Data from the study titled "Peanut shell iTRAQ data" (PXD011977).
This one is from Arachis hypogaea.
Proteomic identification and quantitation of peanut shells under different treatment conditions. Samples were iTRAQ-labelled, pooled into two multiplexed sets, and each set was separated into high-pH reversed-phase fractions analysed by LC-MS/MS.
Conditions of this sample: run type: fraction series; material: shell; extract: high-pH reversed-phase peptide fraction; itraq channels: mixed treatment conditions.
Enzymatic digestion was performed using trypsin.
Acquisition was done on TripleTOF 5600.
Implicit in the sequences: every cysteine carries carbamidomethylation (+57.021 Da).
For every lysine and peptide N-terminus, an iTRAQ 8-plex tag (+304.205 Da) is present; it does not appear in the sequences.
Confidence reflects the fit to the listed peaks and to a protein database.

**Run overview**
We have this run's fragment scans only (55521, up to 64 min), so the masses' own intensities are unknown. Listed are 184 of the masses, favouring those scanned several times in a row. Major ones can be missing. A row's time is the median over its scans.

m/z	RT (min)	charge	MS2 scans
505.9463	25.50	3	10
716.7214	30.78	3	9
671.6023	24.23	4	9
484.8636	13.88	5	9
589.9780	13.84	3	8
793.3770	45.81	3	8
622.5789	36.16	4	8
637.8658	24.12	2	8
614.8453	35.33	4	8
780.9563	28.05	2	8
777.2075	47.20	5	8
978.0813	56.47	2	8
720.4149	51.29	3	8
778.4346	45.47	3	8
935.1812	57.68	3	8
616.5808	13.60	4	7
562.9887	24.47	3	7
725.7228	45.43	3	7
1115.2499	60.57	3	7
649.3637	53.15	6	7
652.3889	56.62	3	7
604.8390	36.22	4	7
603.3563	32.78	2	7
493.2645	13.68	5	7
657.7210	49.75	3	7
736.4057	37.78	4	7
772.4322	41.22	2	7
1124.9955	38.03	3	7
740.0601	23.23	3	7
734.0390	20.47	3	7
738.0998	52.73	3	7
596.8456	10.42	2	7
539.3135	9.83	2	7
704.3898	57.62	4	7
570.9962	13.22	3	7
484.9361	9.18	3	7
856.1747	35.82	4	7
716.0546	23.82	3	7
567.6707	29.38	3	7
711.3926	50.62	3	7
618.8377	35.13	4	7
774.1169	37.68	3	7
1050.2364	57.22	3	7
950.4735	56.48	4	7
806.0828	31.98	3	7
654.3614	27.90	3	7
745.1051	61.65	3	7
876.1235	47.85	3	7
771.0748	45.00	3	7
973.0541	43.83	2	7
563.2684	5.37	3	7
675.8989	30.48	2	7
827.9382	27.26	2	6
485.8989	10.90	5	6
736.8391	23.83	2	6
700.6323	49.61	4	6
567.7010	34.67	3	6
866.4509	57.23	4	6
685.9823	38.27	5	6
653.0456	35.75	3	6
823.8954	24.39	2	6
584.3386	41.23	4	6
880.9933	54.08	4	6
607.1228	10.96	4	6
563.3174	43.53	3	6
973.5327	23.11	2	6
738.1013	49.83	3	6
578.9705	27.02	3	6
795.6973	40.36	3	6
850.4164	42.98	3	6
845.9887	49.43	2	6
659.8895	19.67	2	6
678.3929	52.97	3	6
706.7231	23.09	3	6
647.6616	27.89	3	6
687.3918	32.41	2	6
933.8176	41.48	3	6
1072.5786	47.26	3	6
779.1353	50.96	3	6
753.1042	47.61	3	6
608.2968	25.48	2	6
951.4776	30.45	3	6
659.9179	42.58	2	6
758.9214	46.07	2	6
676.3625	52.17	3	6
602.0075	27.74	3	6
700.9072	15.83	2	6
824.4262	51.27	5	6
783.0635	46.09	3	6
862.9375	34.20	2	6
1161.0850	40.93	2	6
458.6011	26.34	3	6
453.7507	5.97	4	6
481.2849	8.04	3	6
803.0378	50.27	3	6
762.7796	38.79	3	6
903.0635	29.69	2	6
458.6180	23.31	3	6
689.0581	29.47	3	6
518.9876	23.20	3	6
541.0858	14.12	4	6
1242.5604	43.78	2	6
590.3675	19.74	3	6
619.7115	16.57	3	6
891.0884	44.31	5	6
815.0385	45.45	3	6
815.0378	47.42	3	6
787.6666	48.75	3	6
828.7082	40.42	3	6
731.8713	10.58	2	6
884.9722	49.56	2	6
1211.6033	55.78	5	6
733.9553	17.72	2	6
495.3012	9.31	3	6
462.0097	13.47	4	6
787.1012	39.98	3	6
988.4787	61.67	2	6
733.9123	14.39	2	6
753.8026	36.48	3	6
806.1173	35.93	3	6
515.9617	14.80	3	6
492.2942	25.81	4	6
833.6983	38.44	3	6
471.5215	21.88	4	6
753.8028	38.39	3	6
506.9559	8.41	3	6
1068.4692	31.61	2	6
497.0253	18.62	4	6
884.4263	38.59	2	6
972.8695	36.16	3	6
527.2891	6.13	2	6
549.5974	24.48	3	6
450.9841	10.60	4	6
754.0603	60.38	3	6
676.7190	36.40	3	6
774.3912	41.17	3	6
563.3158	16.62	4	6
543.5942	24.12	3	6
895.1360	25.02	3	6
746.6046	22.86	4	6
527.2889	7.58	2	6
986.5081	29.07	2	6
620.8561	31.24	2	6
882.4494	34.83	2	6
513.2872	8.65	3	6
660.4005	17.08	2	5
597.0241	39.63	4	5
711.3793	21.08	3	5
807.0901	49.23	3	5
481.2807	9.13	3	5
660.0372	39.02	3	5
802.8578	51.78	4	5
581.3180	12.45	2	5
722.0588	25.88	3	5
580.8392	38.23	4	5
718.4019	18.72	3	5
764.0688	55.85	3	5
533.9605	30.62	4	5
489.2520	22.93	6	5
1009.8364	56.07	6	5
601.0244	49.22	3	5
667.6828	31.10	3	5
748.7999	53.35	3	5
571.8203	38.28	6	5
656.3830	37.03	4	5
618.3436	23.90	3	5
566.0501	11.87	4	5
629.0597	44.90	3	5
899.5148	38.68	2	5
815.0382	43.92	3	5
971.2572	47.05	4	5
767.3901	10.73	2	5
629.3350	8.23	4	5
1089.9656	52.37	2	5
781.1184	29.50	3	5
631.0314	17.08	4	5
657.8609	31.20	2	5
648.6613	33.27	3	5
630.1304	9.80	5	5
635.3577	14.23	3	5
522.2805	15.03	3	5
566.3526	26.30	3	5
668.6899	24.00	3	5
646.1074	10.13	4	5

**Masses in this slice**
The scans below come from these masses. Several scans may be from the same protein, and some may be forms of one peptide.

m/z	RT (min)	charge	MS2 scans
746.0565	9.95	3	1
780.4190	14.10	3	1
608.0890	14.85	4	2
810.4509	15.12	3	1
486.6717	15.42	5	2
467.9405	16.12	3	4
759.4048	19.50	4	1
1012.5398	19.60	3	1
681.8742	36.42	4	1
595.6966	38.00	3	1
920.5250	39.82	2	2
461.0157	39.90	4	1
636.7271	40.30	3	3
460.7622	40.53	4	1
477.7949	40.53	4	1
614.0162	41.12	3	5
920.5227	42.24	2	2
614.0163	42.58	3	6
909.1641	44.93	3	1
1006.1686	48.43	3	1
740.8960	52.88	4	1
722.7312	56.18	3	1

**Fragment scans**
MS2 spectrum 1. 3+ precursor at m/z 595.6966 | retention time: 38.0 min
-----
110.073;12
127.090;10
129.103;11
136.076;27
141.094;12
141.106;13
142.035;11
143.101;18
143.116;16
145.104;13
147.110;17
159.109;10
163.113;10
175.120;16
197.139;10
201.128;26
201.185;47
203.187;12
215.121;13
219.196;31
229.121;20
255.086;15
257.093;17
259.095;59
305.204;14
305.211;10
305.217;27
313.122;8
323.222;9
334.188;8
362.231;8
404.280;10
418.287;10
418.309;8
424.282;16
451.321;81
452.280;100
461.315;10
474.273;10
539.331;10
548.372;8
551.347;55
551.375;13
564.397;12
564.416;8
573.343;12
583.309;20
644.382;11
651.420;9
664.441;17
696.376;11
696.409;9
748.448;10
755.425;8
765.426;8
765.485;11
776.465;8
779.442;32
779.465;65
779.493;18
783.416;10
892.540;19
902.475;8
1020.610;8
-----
Labelled peaks:
m/z 305.217: tag ion
m/z 424.282: a1
m/z 451.321: y1
m/z 452.280: b1
m/z 551.347: b2
m/z 564.397: y2
m/z 664.441: b3
m/z 748.448: y4-NH3
m/z 765.485: y4
m/z 779.465: b4
m/z 892.540: b5
m/z 1020.610: b6
Peptide: FVIDIQNSLK
How sure: 99%
From: Enoyl reductase (ER) domain-containing protein (Ahy_B03g063325, A0A444ZWU7)

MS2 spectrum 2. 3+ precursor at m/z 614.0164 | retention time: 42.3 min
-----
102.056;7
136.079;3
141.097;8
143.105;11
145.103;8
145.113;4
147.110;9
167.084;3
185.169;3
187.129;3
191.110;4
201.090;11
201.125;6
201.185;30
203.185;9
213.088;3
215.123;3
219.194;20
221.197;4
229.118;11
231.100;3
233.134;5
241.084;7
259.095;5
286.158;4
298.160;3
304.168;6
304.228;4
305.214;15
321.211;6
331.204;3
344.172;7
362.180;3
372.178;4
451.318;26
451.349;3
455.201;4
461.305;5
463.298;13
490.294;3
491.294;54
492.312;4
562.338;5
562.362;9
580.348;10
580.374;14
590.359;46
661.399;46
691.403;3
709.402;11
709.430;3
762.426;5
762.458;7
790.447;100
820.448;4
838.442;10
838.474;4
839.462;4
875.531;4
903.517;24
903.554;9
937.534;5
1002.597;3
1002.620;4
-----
Labelled peaks:
m/z 102.056: immonium E
m/z 201.125: internal VE-CO
m/z 229.118: internal VE
m/z 305.214: tag ion
m/z 451.318: y1
m/z 463.298: a1
m/z 491.294: b1
m/z 562.362: a2
m/z 590.359: b2
m/z 661.399: b3
m/z 691.403: y3-H2O
m/z 709.402: y3
m/z 790.447: b4
m/z 820.448: y4-H2O
m/z 838.442: y4
m/z 875.531: a5
m/z 903.517: b5
m/z 1002.597: b6
Peptide: WVAEIVEEEK
How sure: 99%
From: BAG domain-containing protein (Ahy_B03g067376, A0A445A6Q1)

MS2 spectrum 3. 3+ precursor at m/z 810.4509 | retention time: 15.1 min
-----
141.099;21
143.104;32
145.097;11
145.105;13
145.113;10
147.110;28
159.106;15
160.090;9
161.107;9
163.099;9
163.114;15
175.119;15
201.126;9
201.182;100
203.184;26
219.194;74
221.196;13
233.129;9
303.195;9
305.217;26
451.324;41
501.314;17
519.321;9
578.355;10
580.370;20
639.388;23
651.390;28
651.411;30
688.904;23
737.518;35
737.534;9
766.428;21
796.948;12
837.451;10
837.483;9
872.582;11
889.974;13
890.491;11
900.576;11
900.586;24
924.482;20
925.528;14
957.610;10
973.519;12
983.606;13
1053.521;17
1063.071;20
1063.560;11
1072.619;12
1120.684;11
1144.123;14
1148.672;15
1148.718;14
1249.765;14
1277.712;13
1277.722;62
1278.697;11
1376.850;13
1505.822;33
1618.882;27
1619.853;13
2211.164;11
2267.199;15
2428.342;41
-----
Labelled peaks:
m/z 451.324: y1
m/z 501.314: b3^2
m/z 580.370: y2
m/z 651.390: y3
m/z 688.904: b6^2
m/z 737.518: b1
m/z 766.428: y4
m/z 796.948: b8^2
m/z 837.451: y5
m/z 872.582: a2
m/z 889.974: b10^2
m/z 900.576: b2
m/z 924.482: y6
m/z 983.606: b3-H2O
m/z 1053.521: y7
m/z 1148.672: b4
m/z 1277.722: b5
m/z 1505.822: b7
Peptide: KYTFEVESADAEK
How sure: 99%
From: BAG domain-containing protein (Ahy_B03g067376, A0A445A6Q1)

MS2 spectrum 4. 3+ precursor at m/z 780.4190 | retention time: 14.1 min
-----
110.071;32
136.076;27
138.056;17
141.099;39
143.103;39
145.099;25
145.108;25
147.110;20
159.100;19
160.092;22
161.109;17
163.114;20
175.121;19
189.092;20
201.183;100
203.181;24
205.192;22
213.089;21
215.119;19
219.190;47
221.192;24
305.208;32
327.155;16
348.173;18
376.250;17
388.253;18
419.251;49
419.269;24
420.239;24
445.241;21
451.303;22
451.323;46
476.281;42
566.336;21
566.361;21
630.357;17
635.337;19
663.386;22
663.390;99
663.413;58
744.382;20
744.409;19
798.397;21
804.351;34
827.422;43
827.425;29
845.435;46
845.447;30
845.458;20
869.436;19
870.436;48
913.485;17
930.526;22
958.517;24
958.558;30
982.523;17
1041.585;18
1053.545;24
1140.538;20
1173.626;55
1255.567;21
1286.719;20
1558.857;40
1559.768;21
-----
Labelled peaks:
m/z 419.251: b1
m/z 451.323: y1
m/z 476.281: b2
m/z 566.336: y2
m/z 630.357: b4
m/z 663.390: y3
m/z 744.382: b5
m/z 827.425: b6-H2O
m/z 845.447: b6
m/z 958.517: b7
m/z 1041.585: b8-H2O
m/z 1053.545: y7
m/z 1173.626: b9
m/z 1286.719: b10
Peptide: NGPGNTLTNLDSSTPDK
How sure: 99%
From: Peroxidase (Ahy_A04g020871, A0A445DIR8)
Likely interfering peptide: ASGDYAIVISHNPDNDTSR, charge 3, m/z 779.39; its peaks: y1 175.121, b4 635.337, b5 798.397, y7 804.351, b6 869.436, b7 982.523, y11 1255.567

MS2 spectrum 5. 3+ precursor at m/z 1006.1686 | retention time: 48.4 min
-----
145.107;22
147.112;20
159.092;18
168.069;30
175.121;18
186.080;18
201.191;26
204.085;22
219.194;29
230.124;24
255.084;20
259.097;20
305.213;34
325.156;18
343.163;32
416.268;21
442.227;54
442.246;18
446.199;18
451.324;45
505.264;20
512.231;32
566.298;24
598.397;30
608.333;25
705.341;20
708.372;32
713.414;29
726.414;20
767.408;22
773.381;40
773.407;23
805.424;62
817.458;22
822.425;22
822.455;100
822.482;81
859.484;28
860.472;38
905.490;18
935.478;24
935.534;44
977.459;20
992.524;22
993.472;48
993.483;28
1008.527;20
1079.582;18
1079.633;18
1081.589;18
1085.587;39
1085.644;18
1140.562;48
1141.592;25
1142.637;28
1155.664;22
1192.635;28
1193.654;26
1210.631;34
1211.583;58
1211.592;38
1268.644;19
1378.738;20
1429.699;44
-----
Labelled peaks:
m/z 305.213: tag ion
m/z 451.324: y1
m/z 566.298: b2
m/z 598.397: y2
m/z 713.414: y3
m/z 805.424: b5
m/z 860.472: y4
m/z 993.483: b7
m/z 1085.587: y7
m/z 1140.562: b8
m/z 1142.637: y8
m/z 1211.583: b9
m/z 1429.699: b11
Peptide: TCPAAMGFAFAAGTTDGPGAFDFK
How sure: 99%
From: Neutral ceramidase (Ahy_A01g004481, A0A445EW68)

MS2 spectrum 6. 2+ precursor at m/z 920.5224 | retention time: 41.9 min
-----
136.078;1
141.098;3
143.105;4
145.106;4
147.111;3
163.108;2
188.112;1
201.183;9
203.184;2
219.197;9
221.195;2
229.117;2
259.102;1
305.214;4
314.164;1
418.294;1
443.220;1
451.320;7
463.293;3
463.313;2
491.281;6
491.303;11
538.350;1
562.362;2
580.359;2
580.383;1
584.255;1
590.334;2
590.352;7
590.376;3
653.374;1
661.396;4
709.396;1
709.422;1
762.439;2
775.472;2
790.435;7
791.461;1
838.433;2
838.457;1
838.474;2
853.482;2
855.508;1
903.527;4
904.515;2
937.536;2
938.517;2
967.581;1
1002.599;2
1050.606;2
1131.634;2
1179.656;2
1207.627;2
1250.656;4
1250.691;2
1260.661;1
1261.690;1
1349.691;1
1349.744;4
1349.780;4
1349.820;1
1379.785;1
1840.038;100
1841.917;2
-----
The same neutral mass as scan 2, at another charge and at about the same time. The peaks in common include scan 2's b2, b3, b4, b5, b6, y1, y3 and y4.
Labelled peaks:
m/z 305.214: tag ion
m/z 451.320: y1
m/z 463.293: a1
m/z 562.362: a2
m/z 580.359: y2
m/z 590.334: y7^2
m/z 590.352: b2
m/z 661.396: b3
m/z 709.396: y3
m/z 790.435: b4
m/z 838.457: y4
m/z 903.527: b5
m/z 1002.599: b6
m/z 1050.606: y6
m/z 1131.634: b7
m/z 1179.656: y7
m/z 1250.691: y8
m/z 1260.661: b8
m/z 1349.744: y9
m/z 1840.038: parent
Peptide: WVAEIVEEEK
How sure: 99%
From: BAG domain-containing protein (Ahy_B03g067376, A0A445A6Q1)

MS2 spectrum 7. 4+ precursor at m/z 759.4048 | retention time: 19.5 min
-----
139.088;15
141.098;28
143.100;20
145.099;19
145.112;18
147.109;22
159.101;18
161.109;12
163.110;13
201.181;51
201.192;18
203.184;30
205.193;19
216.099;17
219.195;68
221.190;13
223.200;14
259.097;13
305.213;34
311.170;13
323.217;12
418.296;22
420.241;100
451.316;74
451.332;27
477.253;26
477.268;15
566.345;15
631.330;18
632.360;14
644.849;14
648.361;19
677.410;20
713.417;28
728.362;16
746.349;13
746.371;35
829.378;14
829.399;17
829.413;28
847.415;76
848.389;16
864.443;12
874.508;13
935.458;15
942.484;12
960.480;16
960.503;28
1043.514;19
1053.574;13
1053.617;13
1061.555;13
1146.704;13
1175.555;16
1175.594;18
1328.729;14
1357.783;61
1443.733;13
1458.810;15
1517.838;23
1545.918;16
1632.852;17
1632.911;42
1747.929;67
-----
Labelled peaks:
m/z 305.213: tag ion
m/z 420.241: b1
m/z 451.316: y1
m/z 477.268: b2
m/z 566.345: y2
m/z 631.330: b4
m/z 713.417: y3
m/z 728.362: b5-NH3
m/z 829.399: b6-NH3
m/z 942.484: b7-NH3
m/z 1043.514: b8-NH3
m/z 1357.783: y6
m/z 1632.911: y9
m/z 1747.929: y10
Peptide: N(deam)GPGNTLTNLDSSTPDKFDK
How sure: 85%
Runners-up: something else (15%)
From: Peroxidase (Ahy_A04g020871, A0A445DIR8)

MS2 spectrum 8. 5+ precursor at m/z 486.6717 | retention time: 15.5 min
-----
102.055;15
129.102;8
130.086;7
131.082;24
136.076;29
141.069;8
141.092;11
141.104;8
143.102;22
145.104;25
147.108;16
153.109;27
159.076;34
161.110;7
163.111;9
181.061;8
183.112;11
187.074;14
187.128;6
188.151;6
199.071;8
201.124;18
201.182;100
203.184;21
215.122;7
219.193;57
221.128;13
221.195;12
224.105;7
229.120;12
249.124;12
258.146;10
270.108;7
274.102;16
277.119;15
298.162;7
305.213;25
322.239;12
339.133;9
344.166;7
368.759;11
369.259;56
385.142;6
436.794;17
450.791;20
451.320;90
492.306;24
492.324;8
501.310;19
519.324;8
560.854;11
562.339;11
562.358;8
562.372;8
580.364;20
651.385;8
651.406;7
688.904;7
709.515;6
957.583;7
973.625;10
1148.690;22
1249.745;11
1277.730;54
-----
Same neutral mass as scan 3, in a different charge state and at about the same time. Recurring here: scan 3's b3^2, b4, b5, b6^2, y1, y2 and y3.
Labelled peaks:
m/z 102.055: immonium E
m/z 136.076: immonium Y
m/z 274.102: internal SAD
m/z 305.213: tag ion
m/z 369.259: b1^2
m/z 450.791: b2^2
m/z 451.320: y1
m/z 492.306: b3-H2O^2
m/z 501.310: b3^2
m/z 562.358: y2-H2O
m/z 580.364: y2
m/z 651.406: y3
m/z 688.904: b6^2
m/z 709.515: a1
m/z 973.625: a3
m/z 1148.690: b4
m/z 1249.745: a5
m/z 1277.730: b5
Peptide: KYTFEVESADAEK
How sure: 99%
From: BAG domain-containing protein (Ahy_B03g067376, A0A445A6Q1)

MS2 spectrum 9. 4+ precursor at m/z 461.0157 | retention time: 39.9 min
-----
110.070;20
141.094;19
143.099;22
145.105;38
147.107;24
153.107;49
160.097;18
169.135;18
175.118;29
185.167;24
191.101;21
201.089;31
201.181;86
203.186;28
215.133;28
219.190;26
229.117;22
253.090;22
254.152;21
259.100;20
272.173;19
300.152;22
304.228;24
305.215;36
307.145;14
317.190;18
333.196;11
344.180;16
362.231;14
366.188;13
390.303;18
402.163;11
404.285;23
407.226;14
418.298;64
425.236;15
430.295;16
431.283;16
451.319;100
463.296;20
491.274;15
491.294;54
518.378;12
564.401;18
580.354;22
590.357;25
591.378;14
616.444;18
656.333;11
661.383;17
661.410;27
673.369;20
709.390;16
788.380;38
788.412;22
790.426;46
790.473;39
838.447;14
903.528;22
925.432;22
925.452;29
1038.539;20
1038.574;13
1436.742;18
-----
Labelled peaks:
m/z 305.215: tag ion
m/z 451.319: y1
m/z 463.296: a1
m/z 491.294: b1
m/z 580.354: y2
m/z 590.357: b2
m/z 661.410: b3
m/z 709.390: y3
m/z 790.426: b4
m/z 838.447: y4
m/z 903.528: b5
Peptide: WVAEIVEEEK selected as M+1
How sure: 99%
From: BAG domain-containing protein (Ahy_B03g067376, A0A445A6Q1)

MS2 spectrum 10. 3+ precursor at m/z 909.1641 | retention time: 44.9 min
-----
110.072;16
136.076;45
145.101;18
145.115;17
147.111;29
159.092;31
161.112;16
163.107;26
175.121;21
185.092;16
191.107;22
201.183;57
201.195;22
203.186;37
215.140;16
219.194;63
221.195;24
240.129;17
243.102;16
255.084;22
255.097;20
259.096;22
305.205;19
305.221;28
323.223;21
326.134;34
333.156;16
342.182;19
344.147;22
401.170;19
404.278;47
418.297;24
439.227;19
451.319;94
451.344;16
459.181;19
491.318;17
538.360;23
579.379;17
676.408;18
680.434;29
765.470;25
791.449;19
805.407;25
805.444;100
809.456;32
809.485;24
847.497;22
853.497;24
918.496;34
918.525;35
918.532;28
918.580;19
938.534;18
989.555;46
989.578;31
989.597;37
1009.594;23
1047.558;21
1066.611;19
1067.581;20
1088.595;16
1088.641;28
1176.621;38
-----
Labelled peaks:
m/z 344.147: internal LDN(deam)
m/z 401.170: internal N(deam)DLG
m/z 404.278: b1
m/z 451.319: y1
m/z 491.318: b2
m/z 579.379: y2
m/z 676.408: b4
m/z 680.434: y3
m/z 791.449: y4-H2O
m/z 805.444: b5
m/z 809.456: y4
m/z 918.525: b6
m/z 989.555: b7
m/z 1009.594: y6
m/z 1066.611: y7
m/z 1088.641: b8
Peptide: VSNAEIAVLDN(deam)DLGSIETQK
How sure: 70%
Runners-up: VSNAEIAVLDNDLGSIETQK selected as M+1 (20%)
The 1 Da shift has two readings: isotope or deamidation.
From: Dolichyl-diphosphooligosaccharide--protein glycosyltransferase subunit 2 (Ahy_A06g027778, A0A445CPR3)

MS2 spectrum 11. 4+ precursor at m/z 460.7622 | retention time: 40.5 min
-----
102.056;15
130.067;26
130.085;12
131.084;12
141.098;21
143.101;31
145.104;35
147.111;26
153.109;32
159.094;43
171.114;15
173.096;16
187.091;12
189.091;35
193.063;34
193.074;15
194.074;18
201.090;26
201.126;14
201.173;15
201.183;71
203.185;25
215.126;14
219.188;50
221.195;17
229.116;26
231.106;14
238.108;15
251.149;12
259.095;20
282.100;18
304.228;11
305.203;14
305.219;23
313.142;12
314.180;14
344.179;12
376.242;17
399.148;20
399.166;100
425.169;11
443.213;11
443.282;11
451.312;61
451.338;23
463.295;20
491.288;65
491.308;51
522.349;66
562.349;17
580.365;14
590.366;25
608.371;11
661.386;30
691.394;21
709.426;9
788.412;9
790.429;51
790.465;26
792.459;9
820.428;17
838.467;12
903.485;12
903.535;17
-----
Same neutral mass as scan 2, in a different charge state, but 2 min earlier. Recurring here: that scan's b1, b2, b3, b4, b5 and y1.
Labelled peaks:
m/z 159.094: immonium W
m/z 451.312: y1
m/z 463.295: a1
m/z 491.288: b1
m/z 562.349: y2-H2O
m/z 580.365: y2
m/z 590.366: b2
m/z 661.386: b3
m/z 691.394: y3-H2O
m/z 790.429: b4
m/z 820.428: y4-H2O
m/z 903.535: b5
Peptide: WVAEIVEEEK
How sure: 99%
From: BAG domain-containing protein (Ahy_B03g067376, A0A445A6Q1)

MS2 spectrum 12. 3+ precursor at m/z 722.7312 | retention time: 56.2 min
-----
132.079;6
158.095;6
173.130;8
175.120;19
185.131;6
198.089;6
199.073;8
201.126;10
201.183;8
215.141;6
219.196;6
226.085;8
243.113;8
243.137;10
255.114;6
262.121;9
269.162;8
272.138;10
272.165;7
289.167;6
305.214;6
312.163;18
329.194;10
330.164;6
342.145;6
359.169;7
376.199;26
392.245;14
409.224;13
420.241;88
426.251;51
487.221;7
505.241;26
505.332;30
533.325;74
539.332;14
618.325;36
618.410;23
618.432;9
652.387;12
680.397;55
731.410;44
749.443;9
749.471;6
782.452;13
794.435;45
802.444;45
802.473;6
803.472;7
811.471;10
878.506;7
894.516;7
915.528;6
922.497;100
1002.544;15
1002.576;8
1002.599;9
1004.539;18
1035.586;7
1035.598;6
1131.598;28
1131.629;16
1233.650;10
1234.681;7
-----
Labelled peaks:
m/z 158.095: y1-NH3
m/z 173.130: internal SL-CO
m/z 175.120: y1
m/z 185.131: internal LA
m/z 201.126: internal SL
m/z 215.141: internal IE-CO
m/z 243.137: internal IE
m/z 262.121: internal FN
m/z 272.138: y2-NH3
m/z 289.167: y2
m/z 305.214: tag ion
m/z 359.169: y3-NH3
m/z 376.199: y3
m/z 392.245: a1
m/z 420.241: b1
m/z 487.221: y4-H2O
m/z 505.241: y4
m/z 505.332: a2
m/z 533.325: b2
m/z 618.325: y5
m/z 652.387: a3
m/z 680.397: b3
m/z 731.410: y6
m/z 794.435: b4
m/z 802.444: y7
m/z 915.528: y8
m/z 922.497: b5
m/z 1002.544: y9
m/z 1035.586: b6
m/z 1131.598: y10
m/z 1233.650: b8-H2O
Peptide: DLFNQIESLALLESNR
How sure: 99%
From: Dolichyl-diphosphooligosaccharide--protein glycosyltransferase subunit 2 (Ahy_A06g027778, A0A445CPR3)
Likely interfering peptide: SILMEGSLVETQSILEAGSVLPPGR, charge 4, m/z 722.65; its peaks: y3 329.194, y4 426.251, y5 539.332, y8 782.452, b5 878.506

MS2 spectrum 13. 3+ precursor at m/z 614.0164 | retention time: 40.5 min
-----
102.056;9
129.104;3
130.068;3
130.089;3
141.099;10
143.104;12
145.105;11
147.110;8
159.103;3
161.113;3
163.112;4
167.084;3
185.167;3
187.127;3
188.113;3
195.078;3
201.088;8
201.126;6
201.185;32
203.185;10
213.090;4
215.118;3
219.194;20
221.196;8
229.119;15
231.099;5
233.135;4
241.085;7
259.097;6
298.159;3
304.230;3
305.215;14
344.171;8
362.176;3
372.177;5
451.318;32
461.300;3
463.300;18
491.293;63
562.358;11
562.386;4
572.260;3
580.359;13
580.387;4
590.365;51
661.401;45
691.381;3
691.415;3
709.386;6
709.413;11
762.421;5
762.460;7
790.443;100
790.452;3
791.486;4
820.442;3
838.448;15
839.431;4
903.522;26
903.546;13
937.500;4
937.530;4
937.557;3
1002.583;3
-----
Same precursor as scan 2, but 2 min earlier. Shared peaks include that scan's b2, b3, b4, b5, b6, y1, y3 and y4.
Labelled peaks:
m/z 102.056: immonium E
m/z 201.088: internal AE
m/z 201.126: internal VE-CO
m/z 229.119: internal VE
m/z 305.215: tag ion
m/z 451.318: y1
m/z 463.300: a1
m/z 491.293: b1
m/z 562.358: a2
m/z 580.359: y2
m/z 590.365: b2
m/z 661.401: b3
m/z 691.381: y3-H2O
m/z 709.413: y3
m/z 790.443: b4
m/z 820.442: y4-H2O
m/z 838.448: y4
m/z 903.522: b5
m/z 937.500: y5
m/z 1002.583: b6
Peptide: WVAEIVEEEK
How sure: 99%
From: BAG domain-containing protein (Ahy_B03g067376, A0A445A6Q1)

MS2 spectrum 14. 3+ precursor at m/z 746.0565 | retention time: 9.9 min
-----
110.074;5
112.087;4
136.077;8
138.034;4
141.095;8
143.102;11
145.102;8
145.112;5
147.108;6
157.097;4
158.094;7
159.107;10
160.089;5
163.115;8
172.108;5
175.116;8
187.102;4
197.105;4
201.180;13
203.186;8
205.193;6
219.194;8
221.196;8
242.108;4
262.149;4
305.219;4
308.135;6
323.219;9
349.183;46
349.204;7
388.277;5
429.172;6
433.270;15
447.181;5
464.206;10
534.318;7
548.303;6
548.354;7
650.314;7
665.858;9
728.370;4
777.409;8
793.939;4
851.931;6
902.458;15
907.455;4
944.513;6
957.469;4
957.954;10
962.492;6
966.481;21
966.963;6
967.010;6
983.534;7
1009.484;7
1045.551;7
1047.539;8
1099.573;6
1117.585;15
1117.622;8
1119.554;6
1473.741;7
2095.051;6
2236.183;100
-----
Labelled peaks:
m/z 112.087: immonium R-NH3
m/z 158.094: y1-NH3
m/z 175.116: y1
m/z 262.149: y2
m/z 349.183: y3
m/z 433.270: b1
m/z 447.181: y4-NH3
m/z 464.206: y4
m/z 534.318: b2
m/z 650.314: y6
m/z 665.858: y13^2
m/z 728.370: b12-H2O^2
m/z 777.409: b5
m/z 793.939: b13^2
m/z 851.931: y17^2
m/z 902.458: y18^2
m/z 1099.573: y11-H2O
m/z 1117.585: y11
m/z 1119.554: b8
m/z 1473.741: b12
Peptide: QTGGEEGRPSGLISVDSSR
How sure: 99%
From: non-specific serine/threonine protein kinase (Ahy_A01g001650, A0A445EP82)

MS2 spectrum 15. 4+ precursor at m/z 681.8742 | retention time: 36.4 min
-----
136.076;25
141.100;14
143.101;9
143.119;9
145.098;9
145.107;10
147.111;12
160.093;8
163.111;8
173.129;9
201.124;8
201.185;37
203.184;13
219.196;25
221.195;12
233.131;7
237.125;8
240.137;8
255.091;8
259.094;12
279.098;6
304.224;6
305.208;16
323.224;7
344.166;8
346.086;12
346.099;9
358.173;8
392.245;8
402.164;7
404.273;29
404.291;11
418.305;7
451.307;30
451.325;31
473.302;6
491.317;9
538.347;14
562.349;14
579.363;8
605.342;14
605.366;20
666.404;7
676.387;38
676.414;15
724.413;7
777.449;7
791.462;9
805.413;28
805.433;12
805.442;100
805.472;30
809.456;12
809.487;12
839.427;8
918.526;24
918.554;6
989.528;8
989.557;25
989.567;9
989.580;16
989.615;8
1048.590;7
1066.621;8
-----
Labelled peaks:
m/z 402.164: internal SNAE
m/z 404.273: b1
m/z 451.325: y1
m/z 473.302: b2-H2O
m/z 491.317: b2
m/z 562.349: y2-NH3
m/z 605.366: b3
m/z 676.387: b4
m/z 777.449: a5
m/z 791.462: y4-H2O
m/z 805.433: b5
m/z 809.456: y4
m/z 918.526: b6
m/z 989.557: b7
m/z 1048.590: y7-H2O
m/z 1066.621: y7
Peptide: VSNAEIAVLDNDLGSIETQK
How sure: 99%
From: Dolichyl-diphosphooligosaccharide--protein glycosyltransferase subunit 2 (Ahy_A06g027778, A0A445CPR3)

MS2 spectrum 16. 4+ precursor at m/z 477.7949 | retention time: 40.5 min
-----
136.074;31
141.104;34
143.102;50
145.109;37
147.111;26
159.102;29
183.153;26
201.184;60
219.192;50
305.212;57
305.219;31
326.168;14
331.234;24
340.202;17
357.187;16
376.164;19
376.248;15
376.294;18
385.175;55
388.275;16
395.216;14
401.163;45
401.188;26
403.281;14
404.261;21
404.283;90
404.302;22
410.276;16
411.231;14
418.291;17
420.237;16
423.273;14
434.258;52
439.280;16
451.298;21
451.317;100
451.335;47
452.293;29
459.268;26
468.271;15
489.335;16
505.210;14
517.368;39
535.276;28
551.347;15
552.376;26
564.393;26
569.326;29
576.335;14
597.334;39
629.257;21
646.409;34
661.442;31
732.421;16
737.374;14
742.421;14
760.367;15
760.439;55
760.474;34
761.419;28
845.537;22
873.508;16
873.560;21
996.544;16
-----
Labelled peaks:
m/z 305.212: tag ion
m/z 331.234: y3^2
m/z 404.283: b1
m/z 451.317: y1
m/z 517.368: b2
m/z 564.393: y2
m/z 646.409: b3
m/z 760.439: b4
Peptide: VLENLVSSTPLK
How sure: 99%
From: Dolichyl-diphosphooligosaccharide--protein glycosyltransferase subunit 2 (Ahy_A06g027778, A0A445CPR3)

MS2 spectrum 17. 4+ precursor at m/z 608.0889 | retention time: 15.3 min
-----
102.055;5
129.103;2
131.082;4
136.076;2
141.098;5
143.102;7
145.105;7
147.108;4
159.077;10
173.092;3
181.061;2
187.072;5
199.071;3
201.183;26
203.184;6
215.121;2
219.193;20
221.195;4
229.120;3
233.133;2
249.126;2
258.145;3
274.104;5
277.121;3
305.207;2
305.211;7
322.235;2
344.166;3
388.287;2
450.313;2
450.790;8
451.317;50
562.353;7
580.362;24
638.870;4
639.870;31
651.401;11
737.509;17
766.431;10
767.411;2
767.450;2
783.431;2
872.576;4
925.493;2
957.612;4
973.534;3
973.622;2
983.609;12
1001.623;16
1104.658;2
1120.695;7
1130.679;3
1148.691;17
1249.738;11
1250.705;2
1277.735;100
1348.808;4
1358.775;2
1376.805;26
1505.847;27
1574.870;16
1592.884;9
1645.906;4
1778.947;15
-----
Same neutral mass as scan 8, at another charge and at about the same time. Recurring here: scan 8's b2^2, b4, b5, y1, y2 and y3.
Labelled peaks:
m/z 102.055: immonium E
m/z 131.082: internal SA-CO
m/z 136.076: immonium Y
m/z 159.077: internal SA
m/z 187.072: internal AD
m/z 229.120: internal EV
m/z 249.126: internal TF
m/z 274.104: internal SAD
m/z 305.211: tag ion
m/z 450.790: b2^2
m/z 451.317: y1
m/z 562.353: y2-H2O
m/z 580.362: y2
m/z 651.401: y3
m/z 737.509: b1
m/z 766.431: y4
m/z 872.576: a2
m/z 925.493: b11^2
m/z 973.622: a3
m/z 983.609: b3-H2O
m/z 1001.623: b3
m/z 1120.695: a4
m/z 1130.679: b4-H2O
m/z 1148.691: b4
m/z 1249.738: a5
m/z 1277.735: b5
m/z 1348.808: a6
m/z 1358.775: b6-H2O
m/z 1376.805: b6
m/z 1505.847: b7
m/z 1574.870: b8-H2O
m/z 1592.884: b8
m/z 1645.906: b9-H2O
m/z 1778.947: b10
Peptide: KYTFEVESADAEK
How sure: 99%
From: BAG domain-containing protein (Ahy_B03g067376, A0A445A6Q1)

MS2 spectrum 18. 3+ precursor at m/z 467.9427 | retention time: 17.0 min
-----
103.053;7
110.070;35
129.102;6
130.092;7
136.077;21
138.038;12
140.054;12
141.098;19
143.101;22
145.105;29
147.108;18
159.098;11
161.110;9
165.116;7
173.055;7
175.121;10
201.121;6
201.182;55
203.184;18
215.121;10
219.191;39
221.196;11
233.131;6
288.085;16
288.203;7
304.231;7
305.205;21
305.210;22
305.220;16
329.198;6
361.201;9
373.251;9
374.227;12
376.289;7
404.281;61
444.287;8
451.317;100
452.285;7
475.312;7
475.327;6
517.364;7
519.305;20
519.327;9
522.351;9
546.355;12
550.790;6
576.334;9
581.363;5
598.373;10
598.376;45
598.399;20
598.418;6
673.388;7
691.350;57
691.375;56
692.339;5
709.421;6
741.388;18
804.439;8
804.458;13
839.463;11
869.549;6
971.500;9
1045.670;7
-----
Labelled peaks:
m/z 305.210: tag ion
m/z 376.289: a1
m/z 404.281: b1
m/z 451.317: y1
m/z 519.305: b2
m/z 576.334: b3
m/z 581.363: y2-NH3
m/z 598.376: y2
m/z 691.350: b4
m/z 804.439: b5
Peptide: VN(deam)GDIFK
How sure: 99%
From: Dolichyl-diphosphooligosaccharide--protein glycosyltransferase subunit 2 (Ahy_A06g027778, A0A445CPR3)

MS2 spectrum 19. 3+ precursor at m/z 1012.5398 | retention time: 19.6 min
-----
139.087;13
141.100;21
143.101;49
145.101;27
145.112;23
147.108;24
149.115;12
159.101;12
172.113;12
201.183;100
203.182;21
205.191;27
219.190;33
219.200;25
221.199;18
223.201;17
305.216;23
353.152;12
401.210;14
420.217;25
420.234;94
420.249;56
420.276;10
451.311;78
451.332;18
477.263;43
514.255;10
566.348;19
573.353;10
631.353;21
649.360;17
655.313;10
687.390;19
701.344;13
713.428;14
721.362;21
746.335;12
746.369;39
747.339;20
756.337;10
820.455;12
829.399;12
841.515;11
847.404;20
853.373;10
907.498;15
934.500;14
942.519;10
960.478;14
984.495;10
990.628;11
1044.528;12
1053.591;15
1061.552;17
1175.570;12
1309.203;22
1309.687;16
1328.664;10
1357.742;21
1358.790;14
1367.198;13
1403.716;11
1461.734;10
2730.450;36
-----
Compared with scan 7, this peptide measures about 1.01 Da heavier. Shared peaks include scan 7's b1, b2, y1 and y2.
Labelled peaks:
m/z 420.234: b1
m/z 451.311: y1
m/z 477.263: b2
m/z 566.348: y2
m/z 573.353: y4^2
m/z 746.369: b5
m/z 829.399: b6-H2O
m/z 847.404: b6
m/z 960.478: b7
m/z 1044.528: b8-NH3
m/z 1061.552: b8
m/z 1175.570: b9
m/z 1403.716: b11
Peptide: N(deam)GPGN(deam)TLTNLDSSTPDKFDK
How sure: 99%
From: Peroxidase (Ahy_A04g020871, A0A445DIR8)

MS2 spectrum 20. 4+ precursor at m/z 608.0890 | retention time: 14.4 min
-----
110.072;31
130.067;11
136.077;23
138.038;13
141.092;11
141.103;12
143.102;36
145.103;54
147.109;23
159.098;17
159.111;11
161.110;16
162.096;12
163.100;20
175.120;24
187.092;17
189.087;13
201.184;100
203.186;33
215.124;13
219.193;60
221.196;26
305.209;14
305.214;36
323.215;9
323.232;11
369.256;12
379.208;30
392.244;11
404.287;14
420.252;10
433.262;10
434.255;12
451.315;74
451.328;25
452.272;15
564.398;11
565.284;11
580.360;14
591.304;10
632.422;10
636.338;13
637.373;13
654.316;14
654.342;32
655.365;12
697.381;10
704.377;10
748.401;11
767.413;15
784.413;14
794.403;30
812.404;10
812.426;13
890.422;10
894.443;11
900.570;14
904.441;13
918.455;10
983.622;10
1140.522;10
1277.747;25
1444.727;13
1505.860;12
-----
Same precursor as scan 17. Recurring here: scan 17's b5, b7, y1 and y2.
Labelled peaks:
m/z 136.077: immonium Y
m/z 305.209: tag ion
m/z 369.256: b1^2
m/z 451.315: y1
m/z 580.360: y2
m/z 748.401: y4-H2O
m/z 900.570: b2
m/z 983.622: b3-H2O
m/z 1277.747: b5
m/z 1505.860: b7
Peptide: KYTFEVESADAEK
How sure: 99%
From: BAG domain-containing protein (Ahy_B03g067376, A0A445A6Q1)

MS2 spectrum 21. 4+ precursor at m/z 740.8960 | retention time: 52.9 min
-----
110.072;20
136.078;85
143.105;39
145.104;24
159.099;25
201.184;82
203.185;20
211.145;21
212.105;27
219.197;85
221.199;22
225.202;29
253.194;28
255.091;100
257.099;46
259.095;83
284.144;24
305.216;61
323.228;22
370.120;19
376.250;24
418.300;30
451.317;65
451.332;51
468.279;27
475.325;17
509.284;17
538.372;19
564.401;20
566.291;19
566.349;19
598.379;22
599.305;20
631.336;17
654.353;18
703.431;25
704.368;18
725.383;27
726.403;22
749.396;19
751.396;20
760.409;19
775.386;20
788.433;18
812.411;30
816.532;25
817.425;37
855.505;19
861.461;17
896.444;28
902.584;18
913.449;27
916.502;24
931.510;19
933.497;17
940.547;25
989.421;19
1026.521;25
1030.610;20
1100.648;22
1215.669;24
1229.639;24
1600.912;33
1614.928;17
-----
Labelled peaks:
m/z 136.078: immonium Y
m/z 451.317: y1
m/z 468.279: b1
m/z 598.379: y2
m/z 654.353: b3
m/z 725.383: b4
m/z 812.411: b5
m/z 855.505: y4
m/z 913.449: b6
m/z 1026.521: b7
Peptide: YEGASTLYGPNTLSAYIQEFK
How sure: 90%
From: Neutral ceramidase (Ahy_A01g004481, A0A445EW68)

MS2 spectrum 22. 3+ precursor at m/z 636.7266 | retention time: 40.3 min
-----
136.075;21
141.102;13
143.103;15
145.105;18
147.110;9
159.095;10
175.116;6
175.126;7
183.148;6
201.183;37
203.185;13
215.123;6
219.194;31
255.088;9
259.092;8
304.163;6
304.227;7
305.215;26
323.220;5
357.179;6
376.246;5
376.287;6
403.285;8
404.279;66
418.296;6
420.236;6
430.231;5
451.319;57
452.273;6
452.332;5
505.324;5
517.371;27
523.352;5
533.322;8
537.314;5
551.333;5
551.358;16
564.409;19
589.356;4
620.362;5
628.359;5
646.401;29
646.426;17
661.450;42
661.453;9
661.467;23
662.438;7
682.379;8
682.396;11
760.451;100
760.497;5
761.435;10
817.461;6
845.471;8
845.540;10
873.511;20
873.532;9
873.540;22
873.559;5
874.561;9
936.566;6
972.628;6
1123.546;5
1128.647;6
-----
Same neutral mass as scan 16, at another charge and at about the same time. Shared peaks include scan 16's b1, b2, b3, b4 and y1.
Labelled peaks:
m/z 305.215: tag ion
m/z 357.179: internal LEN
m/z 376.287: a1
m/z 404.279: b1
m/z 451.319: y1
m/z 517.371: b2
m/z 564.409: y2
m/z 646.401: b3
m/z 661.453: y3
m/z 760.451: b4
m/z 845.540: a5
m/z 873.532: b5
m/z 936.566: y6
m/z 1128.647: b8-H2O
Peptide: VLENLVSSTPLK
How sure: 99%
From: Dolichyl-diphosphooligosaccharide--protein glycosyltransferase subunit 2 (Ahy_A06g027778, A0A445CPR3)

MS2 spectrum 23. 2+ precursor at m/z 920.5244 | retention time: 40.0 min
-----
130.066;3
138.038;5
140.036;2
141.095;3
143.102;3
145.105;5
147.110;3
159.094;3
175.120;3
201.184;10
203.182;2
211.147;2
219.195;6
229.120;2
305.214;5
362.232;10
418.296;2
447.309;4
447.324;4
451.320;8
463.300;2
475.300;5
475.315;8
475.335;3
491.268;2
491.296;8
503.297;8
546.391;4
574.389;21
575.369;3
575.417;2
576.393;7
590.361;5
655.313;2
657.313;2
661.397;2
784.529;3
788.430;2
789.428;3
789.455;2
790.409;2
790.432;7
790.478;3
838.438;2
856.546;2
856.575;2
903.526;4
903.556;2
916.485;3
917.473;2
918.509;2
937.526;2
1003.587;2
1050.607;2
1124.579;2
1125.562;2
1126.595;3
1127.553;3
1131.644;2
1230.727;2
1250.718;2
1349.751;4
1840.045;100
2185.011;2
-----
Same precursor as scan 6, but 2 min earlier. Shared peaks include scan 6's b3, b4, b5, b7, y1, y4, y6 and y9.
Labelled peaks:
m/z 159.094: immonium W
m/z 305.214: tag ion
m/z 451.320: y1
m/z 463.300: a1
m/z 491.296: b1
m/z 590.361: b2
m/z 661.397: b3
m/z 790.432: b4
m/z 838.438: y4
m/z 903.526: b5
m/z 937.526: y5
m/z 1050.607: y6
m/z 1131.644: b7
m/z 1349.751: y9
m/z 1840.045: parent
Peptide: WVAEIVEEEK
How sure: 99%
From: BAG domain-containing protein (Ahy_B03g067376, A0A445A6Q1)

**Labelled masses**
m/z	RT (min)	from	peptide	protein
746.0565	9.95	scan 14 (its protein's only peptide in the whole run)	QTGGEEGRPSGLISVDSSR	non-specific serine/threonine protein kinase (A0A445EP82) (rests on one peptide)
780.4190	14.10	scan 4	NGPGNTLTNLDSSTPDK	Peroxidase (A0A445DIR8)
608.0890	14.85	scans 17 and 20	KYTFEVESADAEK	BAG domain-containing protein (A0A445A6Q1)
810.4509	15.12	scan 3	KYTFEVESADAEK	BAG domain-containing protein (A0A445A6Q1)
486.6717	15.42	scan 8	KYTFEVESADAEK	BAG domain-containing protein (A0A445A6Q1)
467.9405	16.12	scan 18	VN(deam)GDIFK	Dolichyl-diphosphooligosaccharide--protein glycosyltransferase subunit 2 (A0A445CPR3)
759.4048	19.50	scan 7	N(deam)GPGNTLTNLDSSTPDKFDK	Peroxidase (A0A445DIR8)
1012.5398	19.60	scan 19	N(deam)GPGN(deam)TLTNLDSSTPDKFDK	Peroxidase (A0A445DIR8)
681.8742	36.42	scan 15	VSNAEIAVLDNDLGSIETQK	Dolichyl-diphosphooligosaccharide--protein glycosyltransferase subunit 2 (A0A445CPR3)
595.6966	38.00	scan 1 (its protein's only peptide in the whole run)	FVIDIQNSLK	Enoyl reductase (ER) domain-containing protein (A0A444ZWU7) (rests on one peptide)
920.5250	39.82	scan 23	WVAEIVEEEK	BAG domain-containing protein (A0A445A6Q1)
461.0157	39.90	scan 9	WVAEIVEEEK selected as M+1	BAG domain-containing protein (A0A445A6Q1)
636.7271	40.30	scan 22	VLENLVSSTPLK	Dolichyl-diphosphooligosaccharide--protein glycosyltransferase subunit 2 (A0A445CPR3)
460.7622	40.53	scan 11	WVAEIVEEEK	BAG domain-containing protein (A0A445A6Q1)
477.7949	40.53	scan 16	VLENLVSSTPLK	Dolichyl-diphosphooligosaccharide--protein glycosyltransferase subunit 2 (A0A445CPR3)
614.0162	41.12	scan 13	WVAEIVEEEK	BAG domain-containing protein (A0A445A6Q1)
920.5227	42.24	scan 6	WVAEIVEEEK	BAG domain-containing protein (A0A445A6Q1)
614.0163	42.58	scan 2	WVAEIVEEEK	BAG domain-containing protein (A0A445A6Q1)
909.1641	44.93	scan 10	VSNAEIAVLDN(deam)DLGSIETQK (uncertain)	Dolichyl-diphosphooligosaccharide--protein glycosyltransferase subunit 2 (A0A445CPR3)
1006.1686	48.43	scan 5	TCPAAMGFAFAAGTTDGPGAFDFK	Neutral ceramidase (A0A445EW68)
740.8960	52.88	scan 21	YEGASTLYGPNTLSAYIQEFK	Neutral ceramidase (A0A445EW68)
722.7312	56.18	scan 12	DLFNQIESLALLESNR	Dolichyl-diphosphooligosaccharide--protein glycosyltransferase subunit 2 (A0A445CPR3)

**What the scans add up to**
- Scans 2, 3, 6, 8, 9, 11, 13, 17, 20 and 23: 2 peptides of BAG domain-containing protein (Ahy_B03g067376, A0A445A6Q1). These scans cover residues 155-164 and 191-203 of its 440 residues.
- Scans 4, 7 and 19: 2 peptides of Peroxidase (Ahy_A04g020871, A0A445DIR8). These scans cover residues 245-264 of its 358 residues.
- Scans 5 and 21: 2 peptides of Neutral ceramidase (Ahy_A01g004481, A0A445EW68). These scans cover residues 451-474 and 595-615 of its 778 residues.
- Scans 10, 12, 15, 16, 18 and 22: 4 peptides of Dolichyl-diphosphooligosaccharide--protein glycosyltransferase subunit 2 (Ahy_A06g027778, A0A445CPR3). These scans cover residues 85-96, 112-118, 298-313 and 443-462 of its 710 residues.